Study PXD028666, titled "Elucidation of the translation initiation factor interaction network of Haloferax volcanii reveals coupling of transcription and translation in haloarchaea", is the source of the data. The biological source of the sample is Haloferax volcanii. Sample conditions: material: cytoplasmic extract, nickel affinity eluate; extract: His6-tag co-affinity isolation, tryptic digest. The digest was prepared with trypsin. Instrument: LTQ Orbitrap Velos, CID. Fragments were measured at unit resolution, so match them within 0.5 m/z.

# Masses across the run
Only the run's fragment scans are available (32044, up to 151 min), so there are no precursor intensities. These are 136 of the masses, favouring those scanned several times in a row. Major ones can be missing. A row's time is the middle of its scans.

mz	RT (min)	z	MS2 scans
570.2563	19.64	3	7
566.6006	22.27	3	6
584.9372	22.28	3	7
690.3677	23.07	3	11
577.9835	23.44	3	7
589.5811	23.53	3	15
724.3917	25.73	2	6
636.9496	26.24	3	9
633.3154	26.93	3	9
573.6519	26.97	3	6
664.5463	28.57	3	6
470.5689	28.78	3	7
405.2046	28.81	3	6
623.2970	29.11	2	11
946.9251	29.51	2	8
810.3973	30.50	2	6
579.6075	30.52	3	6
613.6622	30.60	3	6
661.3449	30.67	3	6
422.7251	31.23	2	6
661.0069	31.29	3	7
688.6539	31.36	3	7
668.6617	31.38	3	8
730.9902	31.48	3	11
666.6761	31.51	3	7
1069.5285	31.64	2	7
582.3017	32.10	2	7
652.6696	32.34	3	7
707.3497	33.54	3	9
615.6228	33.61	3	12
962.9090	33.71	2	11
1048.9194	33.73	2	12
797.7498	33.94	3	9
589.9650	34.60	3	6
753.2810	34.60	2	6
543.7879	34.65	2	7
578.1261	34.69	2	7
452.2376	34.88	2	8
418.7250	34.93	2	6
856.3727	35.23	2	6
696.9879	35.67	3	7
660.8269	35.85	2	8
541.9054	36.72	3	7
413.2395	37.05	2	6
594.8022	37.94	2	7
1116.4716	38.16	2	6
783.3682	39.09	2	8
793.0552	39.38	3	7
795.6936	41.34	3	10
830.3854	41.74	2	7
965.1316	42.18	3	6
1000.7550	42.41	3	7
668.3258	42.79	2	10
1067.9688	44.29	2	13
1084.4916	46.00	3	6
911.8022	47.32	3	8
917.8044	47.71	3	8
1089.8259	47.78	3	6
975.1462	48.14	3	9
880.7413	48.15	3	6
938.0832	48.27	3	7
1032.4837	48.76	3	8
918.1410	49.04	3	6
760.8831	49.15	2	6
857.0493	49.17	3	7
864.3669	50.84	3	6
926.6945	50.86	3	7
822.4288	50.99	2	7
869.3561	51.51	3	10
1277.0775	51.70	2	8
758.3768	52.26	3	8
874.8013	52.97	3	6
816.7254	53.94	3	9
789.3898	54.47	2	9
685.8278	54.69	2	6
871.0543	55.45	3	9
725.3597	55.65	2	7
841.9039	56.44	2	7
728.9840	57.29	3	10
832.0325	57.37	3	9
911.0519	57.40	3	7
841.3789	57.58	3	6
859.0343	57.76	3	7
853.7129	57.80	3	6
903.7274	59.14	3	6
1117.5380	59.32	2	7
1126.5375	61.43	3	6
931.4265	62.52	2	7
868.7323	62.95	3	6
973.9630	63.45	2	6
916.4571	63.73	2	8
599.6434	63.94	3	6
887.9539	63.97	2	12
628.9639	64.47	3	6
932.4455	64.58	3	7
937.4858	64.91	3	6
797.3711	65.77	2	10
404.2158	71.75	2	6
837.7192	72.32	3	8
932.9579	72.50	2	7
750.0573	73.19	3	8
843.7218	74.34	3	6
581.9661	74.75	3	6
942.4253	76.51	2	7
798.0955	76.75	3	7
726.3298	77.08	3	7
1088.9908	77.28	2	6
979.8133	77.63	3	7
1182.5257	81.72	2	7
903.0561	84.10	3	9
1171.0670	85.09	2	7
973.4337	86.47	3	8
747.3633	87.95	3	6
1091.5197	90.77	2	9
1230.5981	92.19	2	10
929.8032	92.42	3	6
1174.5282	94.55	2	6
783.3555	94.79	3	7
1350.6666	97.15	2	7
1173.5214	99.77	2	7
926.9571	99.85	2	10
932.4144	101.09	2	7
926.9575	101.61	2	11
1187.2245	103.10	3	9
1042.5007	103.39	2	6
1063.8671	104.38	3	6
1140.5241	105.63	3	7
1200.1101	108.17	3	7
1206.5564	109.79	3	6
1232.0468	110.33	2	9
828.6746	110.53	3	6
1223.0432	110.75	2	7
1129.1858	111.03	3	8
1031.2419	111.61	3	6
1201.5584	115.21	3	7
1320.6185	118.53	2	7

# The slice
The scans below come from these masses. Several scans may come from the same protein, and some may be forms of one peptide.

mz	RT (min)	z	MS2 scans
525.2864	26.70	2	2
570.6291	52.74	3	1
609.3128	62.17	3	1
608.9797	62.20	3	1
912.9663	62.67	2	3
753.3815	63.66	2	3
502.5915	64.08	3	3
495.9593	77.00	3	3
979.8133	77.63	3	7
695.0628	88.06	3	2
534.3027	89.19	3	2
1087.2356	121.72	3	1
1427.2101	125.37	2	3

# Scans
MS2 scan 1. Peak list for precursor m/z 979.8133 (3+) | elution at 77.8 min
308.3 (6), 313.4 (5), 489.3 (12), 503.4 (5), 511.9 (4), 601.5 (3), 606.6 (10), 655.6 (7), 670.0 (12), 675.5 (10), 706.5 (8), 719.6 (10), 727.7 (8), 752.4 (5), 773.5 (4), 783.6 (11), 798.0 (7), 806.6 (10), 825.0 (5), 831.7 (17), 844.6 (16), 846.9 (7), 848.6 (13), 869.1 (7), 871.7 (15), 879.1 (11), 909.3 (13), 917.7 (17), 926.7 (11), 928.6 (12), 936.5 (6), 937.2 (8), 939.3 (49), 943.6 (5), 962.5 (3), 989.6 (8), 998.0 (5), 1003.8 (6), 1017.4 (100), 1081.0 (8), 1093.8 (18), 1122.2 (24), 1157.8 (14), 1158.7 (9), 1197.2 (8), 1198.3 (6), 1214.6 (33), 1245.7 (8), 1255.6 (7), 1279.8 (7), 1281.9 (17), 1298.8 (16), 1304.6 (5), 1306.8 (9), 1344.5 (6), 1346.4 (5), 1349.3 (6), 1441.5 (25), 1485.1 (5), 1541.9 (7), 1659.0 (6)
Possible sequences:
  TSHGQLAGSGEGYGAEHAFHVALDKLER, very likely
Identified fragments: y23(2+) at 1214.6; y21(2+) at 1122.2; y20(2+) at 1093.8; y7 at 844.6; y11 at 1298.8; y25(3+) at 871.7; y22(2+) at 1157.8; y16(2+) at 928.6; b26(3+) at 879.1; y18-H2O(3+) at 675.5; y25(2+) at 1306.8; b13 at 1245.7; b24(2+) at 1197.2; b3-H2O at 308.3; y8 at 943.6; b8 at 752.4; b20(2+) at 998.0; y6 at 773.5

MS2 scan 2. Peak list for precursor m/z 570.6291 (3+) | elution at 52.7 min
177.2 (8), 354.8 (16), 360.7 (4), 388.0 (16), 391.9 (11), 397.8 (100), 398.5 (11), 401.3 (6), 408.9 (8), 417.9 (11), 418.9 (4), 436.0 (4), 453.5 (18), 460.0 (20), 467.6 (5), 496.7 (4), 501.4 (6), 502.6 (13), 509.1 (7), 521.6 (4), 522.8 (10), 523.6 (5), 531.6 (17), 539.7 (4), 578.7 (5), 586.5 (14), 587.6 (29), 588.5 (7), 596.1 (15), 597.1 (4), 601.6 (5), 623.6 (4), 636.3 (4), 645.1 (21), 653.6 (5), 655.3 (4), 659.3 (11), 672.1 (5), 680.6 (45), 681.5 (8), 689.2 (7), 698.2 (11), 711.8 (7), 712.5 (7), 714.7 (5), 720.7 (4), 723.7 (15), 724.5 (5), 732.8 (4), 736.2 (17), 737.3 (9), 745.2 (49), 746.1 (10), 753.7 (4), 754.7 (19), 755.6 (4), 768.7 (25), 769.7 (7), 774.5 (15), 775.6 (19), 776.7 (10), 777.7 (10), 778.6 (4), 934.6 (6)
Possible sequences:
  GFEADERYRGQLLR, near certain
Identified fragments: y9(3+) at 397.8; b13(2+) at 768.7; y11(3+) at 460.0; y7(2+) at 453.5; y8(2+) at 531.6; y8(3+) at 354.8; y9(2+) at 596.1; y5 at 586.5; a2 at 177.2; b12(2+) at 711.8; y3 at 401.3; y10(2+) at 653.6; b11(2+) at 655.3

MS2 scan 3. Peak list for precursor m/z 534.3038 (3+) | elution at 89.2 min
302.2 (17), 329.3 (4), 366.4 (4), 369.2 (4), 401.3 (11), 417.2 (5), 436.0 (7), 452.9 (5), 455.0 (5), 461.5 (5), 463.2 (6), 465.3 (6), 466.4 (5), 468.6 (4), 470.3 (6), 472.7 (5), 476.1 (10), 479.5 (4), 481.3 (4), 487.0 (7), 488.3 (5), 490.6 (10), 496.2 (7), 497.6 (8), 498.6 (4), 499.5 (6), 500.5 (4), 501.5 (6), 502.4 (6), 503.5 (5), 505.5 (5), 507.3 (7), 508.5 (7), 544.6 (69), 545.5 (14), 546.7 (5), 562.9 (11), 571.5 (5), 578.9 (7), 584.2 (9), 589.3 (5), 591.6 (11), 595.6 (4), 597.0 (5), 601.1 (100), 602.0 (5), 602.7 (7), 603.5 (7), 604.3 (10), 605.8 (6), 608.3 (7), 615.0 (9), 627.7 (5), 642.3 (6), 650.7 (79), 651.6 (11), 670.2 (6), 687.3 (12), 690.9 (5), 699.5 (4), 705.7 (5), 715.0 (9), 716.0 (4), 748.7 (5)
Possible sequences:
  DGEVLGVVTKTDVLR, near certain
Identified fragments: y11(2+) at 601.1; y12(2+) at 650.7; y10(2+) at 544.6; b3 at 302.2; b4 at 401.3; y13(2+) at 715.0; y5 at 603.5; y4 at 502.4

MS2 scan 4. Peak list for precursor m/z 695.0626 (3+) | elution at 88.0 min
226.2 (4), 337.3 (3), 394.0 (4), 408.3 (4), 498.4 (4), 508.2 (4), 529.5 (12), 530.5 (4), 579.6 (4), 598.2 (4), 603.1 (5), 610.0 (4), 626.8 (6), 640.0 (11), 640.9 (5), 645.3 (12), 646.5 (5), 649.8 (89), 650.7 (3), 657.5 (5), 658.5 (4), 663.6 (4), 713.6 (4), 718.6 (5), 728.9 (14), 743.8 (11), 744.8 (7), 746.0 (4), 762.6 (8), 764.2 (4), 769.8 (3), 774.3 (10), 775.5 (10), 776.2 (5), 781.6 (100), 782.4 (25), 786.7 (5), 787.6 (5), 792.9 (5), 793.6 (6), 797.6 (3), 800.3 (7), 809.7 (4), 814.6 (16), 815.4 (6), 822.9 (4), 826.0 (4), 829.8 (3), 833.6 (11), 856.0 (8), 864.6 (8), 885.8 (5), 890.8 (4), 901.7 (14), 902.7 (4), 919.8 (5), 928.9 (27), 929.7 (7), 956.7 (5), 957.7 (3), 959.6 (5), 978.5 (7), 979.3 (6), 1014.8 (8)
Possible sequences:
  KVEQLSEAALLDEKLQLR, near certain
Identified fragments: b12(2+) at 649.8; y16(2+) at 928.9; b7 at 814.6; y7 at 901.7; y4 at 529.5; y13(2+) at 743.8; y8 at 1014.8; y14(2+) at 800.3; b7+i at 815.4; y6 at 786.7; b9 at 956.7; y7+i at 902.7; y4+i at 530.5; b9+i at 957.7

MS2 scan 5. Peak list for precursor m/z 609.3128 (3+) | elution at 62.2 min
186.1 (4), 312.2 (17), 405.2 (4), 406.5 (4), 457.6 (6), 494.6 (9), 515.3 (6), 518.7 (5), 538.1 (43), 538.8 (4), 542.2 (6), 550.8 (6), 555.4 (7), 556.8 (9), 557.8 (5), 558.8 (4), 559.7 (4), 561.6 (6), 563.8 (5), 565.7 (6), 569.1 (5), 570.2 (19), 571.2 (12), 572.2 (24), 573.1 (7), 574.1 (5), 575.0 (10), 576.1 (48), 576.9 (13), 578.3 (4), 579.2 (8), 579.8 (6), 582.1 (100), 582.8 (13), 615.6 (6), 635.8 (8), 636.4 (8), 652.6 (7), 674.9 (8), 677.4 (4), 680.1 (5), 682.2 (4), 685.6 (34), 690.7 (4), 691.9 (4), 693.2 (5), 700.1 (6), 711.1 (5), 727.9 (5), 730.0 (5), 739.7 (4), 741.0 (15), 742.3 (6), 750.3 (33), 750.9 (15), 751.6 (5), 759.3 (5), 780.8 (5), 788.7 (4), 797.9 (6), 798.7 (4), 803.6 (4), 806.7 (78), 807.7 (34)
Possible sequences:
  NVLEVKGFEADERYR isolated at M+1, near certain
Identified fragments: y13(2+) at 806.7; y13(3+) at 538.1; y11(2+) at 685.6; y12(2+) at 750.3; y9(2+) at 572.2; y4(2+) at 312.2; y12-H2O(2+) at 741.0; y10(2+) at 635.8; b5 at 555.4; a2 at 186.1

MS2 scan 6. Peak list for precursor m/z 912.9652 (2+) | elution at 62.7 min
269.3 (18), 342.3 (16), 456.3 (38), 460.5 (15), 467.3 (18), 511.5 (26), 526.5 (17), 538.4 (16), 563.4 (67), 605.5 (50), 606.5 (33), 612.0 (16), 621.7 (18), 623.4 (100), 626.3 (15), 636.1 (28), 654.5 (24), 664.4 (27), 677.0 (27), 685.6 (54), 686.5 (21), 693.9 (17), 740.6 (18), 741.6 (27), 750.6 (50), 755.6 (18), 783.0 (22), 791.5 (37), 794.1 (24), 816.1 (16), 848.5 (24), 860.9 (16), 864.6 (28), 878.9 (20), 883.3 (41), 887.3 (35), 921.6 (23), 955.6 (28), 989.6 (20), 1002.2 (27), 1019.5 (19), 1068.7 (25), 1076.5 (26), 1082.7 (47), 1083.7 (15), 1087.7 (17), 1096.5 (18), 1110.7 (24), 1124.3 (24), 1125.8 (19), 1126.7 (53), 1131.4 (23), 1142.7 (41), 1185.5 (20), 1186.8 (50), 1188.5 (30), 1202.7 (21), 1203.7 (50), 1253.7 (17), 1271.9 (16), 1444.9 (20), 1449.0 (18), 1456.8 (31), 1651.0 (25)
Possible sequences:
  NVLEVKGFEADERYR, near certain
Identified fragments: y4 at 623.4; y11(2+) at 685.6; y9 at 1142.7; b4 at 456.3; y10(2+) at 636.1; b14 at 1651.0; y7-NH3 at 921.6; b11 at 1202.7; b7 at 740.6; b10 at 1087.7; y10-NH3 at 1253.7; b5-NH3 at 538.4

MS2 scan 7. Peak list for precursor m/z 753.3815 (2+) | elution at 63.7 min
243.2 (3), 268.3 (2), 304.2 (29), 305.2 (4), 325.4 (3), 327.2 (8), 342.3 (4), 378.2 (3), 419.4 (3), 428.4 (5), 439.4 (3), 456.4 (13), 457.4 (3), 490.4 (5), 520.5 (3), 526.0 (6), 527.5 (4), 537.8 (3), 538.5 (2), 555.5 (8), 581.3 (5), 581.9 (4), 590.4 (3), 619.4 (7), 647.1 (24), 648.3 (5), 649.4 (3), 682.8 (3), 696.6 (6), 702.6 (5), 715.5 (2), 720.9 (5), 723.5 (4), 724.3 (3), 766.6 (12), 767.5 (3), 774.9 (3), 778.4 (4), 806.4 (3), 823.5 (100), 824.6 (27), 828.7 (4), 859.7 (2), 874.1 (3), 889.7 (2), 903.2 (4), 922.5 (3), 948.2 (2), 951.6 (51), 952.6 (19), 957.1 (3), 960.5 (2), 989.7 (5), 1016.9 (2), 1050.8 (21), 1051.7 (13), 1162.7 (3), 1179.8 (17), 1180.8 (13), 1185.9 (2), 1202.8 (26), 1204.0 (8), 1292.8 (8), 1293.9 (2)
Relative to scan 6, the neutral mass is about 319.17 Da lighter. The peaks in common include scan 6's b4 and b11. Shifted by that mass, divided by the ion's charge: scan 6's y4 to 304.2 (y2 here), y9 to 823.5 (y7 here), y11(2+) to 526.0 (y9(2+) here).
Possible sequences:
  NVLEVKGFEADER, near certain
Identified fragments: y7 at 823.5; y8 at 951.6; y2 at 304.2; y7+i at 824.6; b11 at 1202.8; y11(2+) at 647.1; y9 at 1050.8; y8+i at 952.6; y10 at 1179.8; y10+i at 1180.8; b4 at 456.4; y9+i at 1051.7; y6 at 766.6; b5 at 555.5; y11 at 1292.8; b11+i at 1204.0; b3 at 327.2; y5 at 619.4; y9(2+) at 526.0; y12(2+) at 696.6; y4 at 490.4; a4 at 428.4; a5 at 527.5; b7-NH3 at 723.5; y10(2+) at 590.4; y6+i at 767.5; y3 at 419.4; y7-NH3 at 806.4; y10-NH3 at 1162.7; b4+i at 457.4; b4-NH3 at 439.4; b5-NH3 at 538.5; a8 at 859.7; y11+i at 1293.9

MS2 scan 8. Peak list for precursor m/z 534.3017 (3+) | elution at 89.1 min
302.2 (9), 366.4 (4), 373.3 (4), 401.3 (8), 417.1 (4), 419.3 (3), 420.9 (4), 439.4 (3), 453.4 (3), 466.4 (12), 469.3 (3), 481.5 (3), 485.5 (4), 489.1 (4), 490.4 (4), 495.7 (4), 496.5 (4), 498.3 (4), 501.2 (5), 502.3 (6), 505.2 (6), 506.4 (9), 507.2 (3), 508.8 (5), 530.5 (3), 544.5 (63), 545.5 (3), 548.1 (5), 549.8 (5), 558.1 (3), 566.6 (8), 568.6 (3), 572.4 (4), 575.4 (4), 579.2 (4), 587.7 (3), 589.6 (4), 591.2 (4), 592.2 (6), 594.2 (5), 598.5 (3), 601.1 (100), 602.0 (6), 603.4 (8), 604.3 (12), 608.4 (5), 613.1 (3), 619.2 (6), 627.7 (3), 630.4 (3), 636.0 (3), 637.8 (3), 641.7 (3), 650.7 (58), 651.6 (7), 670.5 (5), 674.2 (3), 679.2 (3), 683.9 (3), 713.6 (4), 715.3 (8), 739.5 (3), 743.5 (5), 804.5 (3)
Same precursor as scan 3 and at about the same time. Shared peaks include scan 3's b3, b4, y5, y10(2+), y11(2+), y12(2+) and y13(2+).
Possible sequences:
  DGEVLGVVTKTDVLR, near certain
Identified fragments: y11(2+) at 601.1; y10(2+) at 544.5; y12(2+) at 650.7; y8(2+) at 466.4; b3 at 302.2; y13(2+) at 715.3; b4 at 401.3; y5 at 603.4; b7 at 670.5

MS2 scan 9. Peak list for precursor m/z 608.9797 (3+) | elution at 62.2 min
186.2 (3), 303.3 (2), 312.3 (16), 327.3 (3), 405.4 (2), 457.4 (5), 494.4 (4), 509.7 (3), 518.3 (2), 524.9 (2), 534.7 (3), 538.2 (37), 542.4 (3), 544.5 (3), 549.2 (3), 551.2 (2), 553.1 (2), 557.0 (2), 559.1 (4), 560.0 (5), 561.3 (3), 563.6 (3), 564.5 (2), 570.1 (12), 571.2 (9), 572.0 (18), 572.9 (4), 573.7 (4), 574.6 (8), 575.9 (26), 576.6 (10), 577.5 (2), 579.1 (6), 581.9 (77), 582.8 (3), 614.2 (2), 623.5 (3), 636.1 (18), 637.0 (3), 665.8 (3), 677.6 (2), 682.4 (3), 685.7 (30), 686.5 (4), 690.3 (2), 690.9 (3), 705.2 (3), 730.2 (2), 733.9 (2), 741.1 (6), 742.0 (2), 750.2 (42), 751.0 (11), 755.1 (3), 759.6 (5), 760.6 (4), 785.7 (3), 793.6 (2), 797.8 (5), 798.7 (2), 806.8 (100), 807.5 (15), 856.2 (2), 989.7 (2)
Compared with scan 7, the neutral mass is about 319.17 Da heavier. The peaks in common include that scan's b3. Moved by the same mass, divided by the ion's charge: that scan's y9(2+) to 685.7 (y11(2+) here), y10(2+) to 750.2 (y12(2+) here), y11(2+) to 806.8 (y13(2+) here).
Possible sequences:
  NVLEVKGFEADERYR, near certain
Identified fragments: y13(2+) at 806.8; y12(2+) at 750.2; y13(3+) or b5-NH3 at 538.2; y11(2+) at 685.7; y9(2+) at 572.0; y10(2+) at 636.1; y4(2+) at 312.3; y3 at 494.4; b3 at 327.3; a2 at 186.2

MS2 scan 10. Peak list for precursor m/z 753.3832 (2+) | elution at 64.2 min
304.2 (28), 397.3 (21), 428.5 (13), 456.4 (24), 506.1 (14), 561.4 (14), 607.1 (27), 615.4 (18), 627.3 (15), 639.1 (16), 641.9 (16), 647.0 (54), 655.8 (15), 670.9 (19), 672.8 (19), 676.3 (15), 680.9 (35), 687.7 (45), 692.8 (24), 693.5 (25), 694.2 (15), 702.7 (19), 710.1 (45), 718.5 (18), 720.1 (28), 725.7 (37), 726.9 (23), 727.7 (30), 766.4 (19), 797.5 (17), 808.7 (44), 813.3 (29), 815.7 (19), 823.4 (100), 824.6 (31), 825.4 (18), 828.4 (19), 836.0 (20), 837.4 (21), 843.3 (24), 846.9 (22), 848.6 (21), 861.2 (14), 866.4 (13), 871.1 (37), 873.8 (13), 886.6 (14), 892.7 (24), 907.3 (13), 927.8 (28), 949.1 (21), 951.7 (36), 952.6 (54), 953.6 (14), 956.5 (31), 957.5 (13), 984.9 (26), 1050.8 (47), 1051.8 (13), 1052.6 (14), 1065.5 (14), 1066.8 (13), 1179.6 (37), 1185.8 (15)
Same precursor as scan 7. The peaks in common include that scan's b4, y2, y6, y7, y8, y9, y10 and y11(2+).
Possible sequences:
  NVLEVKGFEADER, near certain
Identified fragments: y7 at 823.4; y11(2+) at 647.0; y9 at 1050.8; y10 at 1179.6; y8 at 951.7; y7+i at 824.6; y2 at 304.2; b4 at 456.4; y6 at 766.4; b11-NH3 at 1185.8; y9+i at 1051.8

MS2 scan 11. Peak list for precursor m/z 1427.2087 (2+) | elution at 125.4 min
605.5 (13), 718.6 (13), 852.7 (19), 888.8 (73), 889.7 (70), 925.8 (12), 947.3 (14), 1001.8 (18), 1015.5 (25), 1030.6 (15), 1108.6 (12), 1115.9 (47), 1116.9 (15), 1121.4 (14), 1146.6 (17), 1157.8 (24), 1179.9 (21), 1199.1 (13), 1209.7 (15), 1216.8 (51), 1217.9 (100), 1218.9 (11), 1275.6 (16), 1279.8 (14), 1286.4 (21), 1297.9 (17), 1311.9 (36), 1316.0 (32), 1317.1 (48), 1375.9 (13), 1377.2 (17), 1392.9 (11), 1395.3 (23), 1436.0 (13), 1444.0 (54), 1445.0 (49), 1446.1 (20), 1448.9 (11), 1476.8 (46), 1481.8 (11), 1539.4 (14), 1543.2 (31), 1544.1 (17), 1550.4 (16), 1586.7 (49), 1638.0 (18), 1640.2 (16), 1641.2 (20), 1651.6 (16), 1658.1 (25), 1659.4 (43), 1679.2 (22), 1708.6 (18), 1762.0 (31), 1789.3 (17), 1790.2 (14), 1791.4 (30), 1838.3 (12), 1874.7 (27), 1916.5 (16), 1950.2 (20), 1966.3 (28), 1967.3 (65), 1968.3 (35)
Possible sequences:
  ALTYTEEEQMDVQVTNIGLIETLSR, very likely
Identified fragments: y8 at 888.8; y13 at 1444.0; y11 at 1216.8; y13+i at 1445.0; y10 at 1115.9; b11 at 1311.9; y12 at 1316.0; y14 at 1543.2; b17 at 1966.3; y15 at 1658.1; b10-NH3 at 1179.9; y15-NH3 at 1641.2; b14 at 1638.0; y9 at 1001.8; y14+i at 1544.1; y16 at 1789.3; y12-H2O at 1297.9; y15-H2O at 1640.2; y10+i at 1116.9; y16+i at 1790.2; y5 at 605.5; y6 at 718.6; b12-H2O at 1392.9

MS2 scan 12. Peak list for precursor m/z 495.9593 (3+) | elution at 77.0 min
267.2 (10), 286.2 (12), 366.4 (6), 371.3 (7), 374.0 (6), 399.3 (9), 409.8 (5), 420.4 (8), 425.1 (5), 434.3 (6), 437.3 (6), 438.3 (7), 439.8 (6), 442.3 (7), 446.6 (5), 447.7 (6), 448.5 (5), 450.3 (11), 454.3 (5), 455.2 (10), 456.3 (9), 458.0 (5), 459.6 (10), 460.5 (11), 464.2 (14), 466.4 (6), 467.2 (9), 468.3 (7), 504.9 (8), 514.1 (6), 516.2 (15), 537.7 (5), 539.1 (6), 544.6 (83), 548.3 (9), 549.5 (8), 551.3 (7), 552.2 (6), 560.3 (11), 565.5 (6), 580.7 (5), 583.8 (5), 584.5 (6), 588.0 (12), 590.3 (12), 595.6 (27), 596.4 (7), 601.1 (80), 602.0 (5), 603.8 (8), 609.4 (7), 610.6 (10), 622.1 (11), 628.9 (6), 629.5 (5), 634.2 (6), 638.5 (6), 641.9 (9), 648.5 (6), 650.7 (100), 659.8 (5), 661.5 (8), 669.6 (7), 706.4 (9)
Against scan 8, this peptide measures about 115.03 Da lighter. Shared peaks include that scan's y10(2+), y11(2+) and y12(2+). Shifted by that mass: scan 8's b4 to 286.2 (b3 here).
Possible sequences:
  GEVLGVVTKTDVLR, near certain
Identified fragments: y12(2+) at 650.7; y10(2+) at 544.6; y11(2+) at 601.1; y9(2+) at 516.2; b3 at 286.2; b4 at 399.3

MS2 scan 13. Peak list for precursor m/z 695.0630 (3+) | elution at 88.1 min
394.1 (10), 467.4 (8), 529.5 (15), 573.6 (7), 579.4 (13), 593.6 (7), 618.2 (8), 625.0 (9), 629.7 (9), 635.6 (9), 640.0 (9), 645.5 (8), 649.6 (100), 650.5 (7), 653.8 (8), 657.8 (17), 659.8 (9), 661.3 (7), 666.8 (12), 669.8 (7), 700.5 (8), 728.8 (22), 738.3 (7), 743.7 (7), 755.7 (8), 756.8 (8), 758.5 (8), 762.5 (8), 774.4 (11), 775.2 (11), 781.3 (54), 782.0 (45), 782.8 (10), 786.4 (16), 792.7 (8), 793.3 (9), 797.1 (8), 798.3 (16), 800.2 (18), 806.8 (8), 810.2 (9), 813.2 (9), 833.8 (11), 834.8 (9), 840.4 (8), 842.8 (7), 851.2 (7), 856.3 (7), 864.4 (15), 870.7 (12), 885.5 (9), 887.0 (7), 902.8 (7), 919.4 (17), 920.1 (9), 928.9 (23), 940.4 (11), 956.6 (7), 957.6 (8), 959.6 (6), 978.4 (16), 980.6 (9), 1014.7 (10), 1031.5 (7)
Same precursor as scan 4 and at about the same time. The peaks in common include that scan's b9, b12(2+), y4, y8, y13(2+), y14(2+) and y16(2+).
Possible sequences:
  KVEQLSEAALLDEKLQLR, near certain
Identified fragments: b12(2+) at 649.6; y16(2+) at 928.9; y14(2+) at 800.2; y17(2+) at 978.4; y15(2+) at 864.4; y4 at 529.5; y8 at 1014.7; b8 at 885.5; y11(2+) at 635.6; b9 at 956.6; y13(2+) at 743.7

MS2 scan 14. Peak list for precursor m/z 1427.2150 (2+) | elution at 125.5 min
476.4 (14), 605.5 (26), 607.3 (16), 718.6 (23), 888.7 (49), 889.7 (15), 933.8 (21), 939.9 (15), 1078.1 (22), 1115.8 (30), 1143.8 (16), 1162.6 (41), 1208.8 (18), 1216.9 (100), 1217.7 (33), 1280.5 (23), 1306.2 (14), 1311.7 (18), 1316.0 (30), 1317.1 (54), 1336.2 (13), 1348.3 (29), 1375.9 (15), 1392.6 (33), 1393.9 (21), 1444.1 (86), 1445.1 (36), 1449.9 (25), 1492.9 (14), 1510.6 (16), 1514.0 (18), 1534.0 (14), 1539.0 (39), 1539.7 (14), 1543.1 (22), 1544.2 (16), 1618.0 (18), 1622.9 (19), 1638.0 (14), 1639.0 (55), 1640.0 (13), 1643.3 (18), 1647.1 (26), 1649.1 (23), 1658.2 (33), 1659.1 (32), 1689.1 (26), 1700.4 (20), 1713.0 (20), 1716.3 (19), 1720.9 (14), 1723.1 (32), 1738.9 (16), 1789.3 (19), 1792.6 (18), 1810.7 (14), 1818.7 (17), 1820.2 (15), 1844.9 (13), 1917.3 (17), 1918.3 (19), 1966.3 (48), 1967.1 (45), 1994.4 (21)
The same precursor as scan 11 and at about the same time. Shared peaks include that scan's y8, y10, y11, y12, y13, y14, y15 and y16.
Possible sequences:
  ALTYTEEEQMDVQVTNIGLIETLSR, near certain
Identified fragments: y11 at 1216.9; y13 at 1444.1; y8 at 888.7; b17 at 1966.3; b17+i at 1967.1; b13 at 1539.0; y13+i at 1445.1; y15 at 1658.2; y11+i at 1217.7; y15+i at 1659.1; y12 at 1316.0; y10 at 1115.8; y5 at 605.5; y6 at 718.6; y14 at 1543.1; b12-NH3 at 1393.9; y17+i at 1918.3; y16 at 1789.3; b11 at 1311.7; y17 at 1917.3; y14+i at 1544.2; y20-H2O(2+) at 1143.8; b15 at 1738.9; y8+i at 889.7; b15-H2O at 1720.9; b14 at 1638.0; y4 at 476.4

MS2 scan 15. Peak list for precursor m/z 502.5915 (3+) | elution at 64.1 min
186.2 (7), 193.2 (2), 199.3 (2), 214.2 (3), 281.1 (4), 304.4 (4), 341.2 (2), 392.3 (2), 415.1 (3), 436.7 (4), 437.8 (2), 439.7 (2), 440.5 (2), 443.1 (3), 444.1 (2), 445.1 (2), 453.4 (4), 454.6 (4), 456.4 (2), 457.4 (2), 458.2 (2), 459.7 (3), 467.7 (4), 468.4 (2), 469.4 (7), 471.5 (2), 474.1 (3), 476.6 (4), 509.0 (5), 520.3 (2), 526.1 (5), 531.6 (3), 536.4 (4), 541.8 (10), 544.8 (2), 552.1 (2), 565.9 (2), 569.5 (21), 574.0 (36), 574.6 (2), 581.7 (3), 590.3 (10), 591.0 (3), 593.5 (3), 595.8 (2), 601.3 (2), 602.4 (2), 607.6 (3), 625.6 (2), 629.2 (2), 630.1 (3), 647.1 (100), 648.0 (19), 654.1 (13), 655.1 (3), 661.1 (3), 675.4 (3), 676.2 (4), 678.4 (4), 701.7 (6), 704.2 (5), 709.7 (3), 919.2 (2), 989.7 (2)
Possible sequences:
  NVLEVKGFEADER, very likely
Identified fragments: y11(2+) at 647.1; y10(2+) at 590.3; a2 at 186.2; b9(2+) at 509.0; b2 at 214.2

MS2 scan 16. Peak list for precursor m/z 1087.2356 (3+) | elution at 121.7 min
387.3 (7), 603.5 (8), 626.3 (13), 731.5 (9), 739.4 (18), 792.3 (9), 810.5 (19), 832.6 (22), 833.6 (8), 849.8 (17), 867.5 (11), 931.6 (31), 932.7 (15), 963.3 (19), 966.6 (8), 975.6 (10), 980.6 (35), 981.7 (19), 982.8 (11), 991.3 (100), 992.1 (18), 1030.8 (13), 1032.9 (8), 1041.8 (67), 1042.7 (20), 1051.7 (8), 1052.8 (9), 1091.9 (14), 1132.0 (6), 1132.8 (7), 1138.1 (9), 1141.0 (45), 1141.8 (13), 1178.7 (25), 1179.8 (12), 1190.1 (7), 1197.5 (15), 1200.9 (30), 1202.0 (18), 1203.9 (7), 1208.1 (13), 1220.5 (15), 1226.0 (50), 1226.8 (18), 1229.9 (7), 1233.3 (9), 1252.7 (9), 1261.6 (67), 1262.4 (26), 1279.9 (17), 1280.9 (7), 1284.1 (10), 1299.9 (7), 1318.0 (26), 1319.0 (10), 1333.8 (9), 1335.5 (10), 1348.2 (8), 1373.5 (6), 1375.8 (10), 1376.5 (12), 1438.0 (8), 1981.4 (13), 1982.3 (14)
Possible sequences:
  MLEHDIAGLVVTPADDD(-h2o)GEVLGVVTKTDVLR, toss-up
  MLEHDIAGLVVTPADD(-h2o)DGEVLGVVTKTDVLR, long shot
  MLEHDIAGLVVTPADDDGE(-h2o)VLGVVTKTDVLR, long shot
  MLEHDIAGLVVTPAD(-h2o)DDGEVLGVVTKTDVLR, long shot
Identified fragments for the first candidate: y19(2+) at 991.3; y20(2+) at 1041.8; y25(2+) at 1261.6; y24(2+) at 1226.0; y22(2+) at 1141.0; b9 at 980.6; y8 at 931.6; y11 at 1200.9; y26(2+) at 1318.0; b11 at 1178.7; y7 at 832.6; y28(3+) at 963.3; b7 at 810.5; b9+i at 981.7; b6 at 739.4; y11+i at 1202.0; y16(2+) at 849.8; b12 at 1279.9; y8+i at 932.7; y23(2+) at 1197.5; y9 or b20(2+) at 1030.8; b5 at 626.3; b11+i at 1179.8; b8 at 867.5; y6 at 731.5; y15(2+) at 792.3; a10 at 1051.7; y5 at 603.5; y7+i at 833.6; b12+i at 1280.9; y3 at 387.3; y12 at 1299.9

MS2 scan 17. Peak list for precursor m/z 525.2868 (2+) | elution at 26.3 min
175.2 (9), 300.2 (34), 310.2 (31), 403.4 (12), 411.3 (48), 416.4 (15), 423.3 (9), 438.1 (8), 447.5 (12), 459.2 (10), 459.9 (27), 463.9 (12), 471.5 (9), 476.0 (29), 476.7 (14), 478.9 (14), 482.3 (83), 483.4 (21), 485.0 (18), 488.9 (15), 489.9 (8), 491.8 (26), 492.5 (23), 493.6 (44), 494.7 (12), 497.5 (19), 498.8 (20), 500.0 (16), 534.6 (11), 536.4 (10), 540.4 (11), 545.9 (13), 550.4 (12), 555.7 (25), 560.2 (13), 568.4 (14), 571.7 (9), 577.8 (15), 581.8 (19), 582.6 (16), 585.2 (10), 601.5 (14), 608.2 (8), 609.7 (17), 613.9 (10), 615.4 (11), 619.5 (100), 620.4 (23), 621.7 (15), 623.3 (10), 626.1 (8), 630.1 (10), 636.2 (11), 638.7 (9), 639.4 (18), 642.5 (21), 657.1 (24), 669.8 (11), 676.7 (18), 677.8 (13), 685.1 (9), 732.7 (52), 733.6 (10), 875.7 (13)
Possible sequences:
  MSVLHAHVR, near certain
Identified fragments: y5 at 619.5; y4 at 482.3; y6 at 732.7; y3 at 411.3; b3-H2O at 300.2; y5(2+) at 310.2; y8(2+) at 459.9; y5+i at 620.4; y4+i at 483.4; b6 at 639.4; y7(2+) at 416.4; b5 at 568.4; b5-H2O at 550.4; y6+i at 733.6; y1 at 175.2

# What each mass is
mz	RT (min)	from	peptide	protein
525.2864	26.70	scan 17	MSVLHAHVR	CBS domain-containing protein (A0A558GDP7)
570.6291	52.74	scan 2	GFEADERYRGQLLR	CBS domain-containing protein (A0A558GDP7)
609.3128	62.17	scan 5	NVLEVKGFEADERYR isolated at M+1	CBS domain-containing protein (A0A558GDP7)
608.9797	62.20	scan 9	NVLEVKGFEADERYR	CBS domain-containing protein (A0A558GDP7)
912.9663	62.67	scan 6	NVLEVKGFEADERYR	CBS domain-containing protein (A0A558GDP7)
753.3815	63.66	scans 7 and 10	NVLEVKGFEADER	CBS domain-containing protein (A0A558GDP7)
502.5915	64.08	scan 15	NVLEVKGFEADER	CBS domain-containing protein (A0A558GDP7)
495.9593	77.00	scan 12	GEVLGVVTKTDVLR	CBS domain-containing protein (A0A558GDP7)
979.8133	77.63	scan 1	TSHGQLAGSGEGYGAEHAFHVALDKLER	CBS domain-containing protein (A0A558GDP7)
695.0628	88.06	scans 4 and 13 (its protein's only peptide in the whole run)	KVEQLSEAALLDEKLQLR	Helix-turn-helix transcriptional regulator (A0A8T5CJH0) (rests on one peptide)
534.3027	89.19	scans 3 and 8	DGEVLGVVTKTDVLR	CBS domain-containing protein (A0A558GDP7)
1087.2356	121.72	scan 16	MLEHDIAGLVVTPADDD(-h2o)GEVLGVVTKTDVLR (site uncertain)	CBS domain-containing protein (A0A558GDP7)
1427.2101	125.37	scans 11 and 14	ALTYTEEEQMDVQVTNIGLIETLSR	CBS domain-containing protein (A0A558GDP7)

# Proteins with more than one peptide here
- Scans 1, 2, 3, 5, 6, 7, 8, 9, 10, 11, 12, 14, 15, 16 and 17: 9 peptides of CBS domain-containing protein (FQA18_03875, A0A558GDP7). These scans cover residues 226-281, 298-306 and 328-375 of its 380 residues.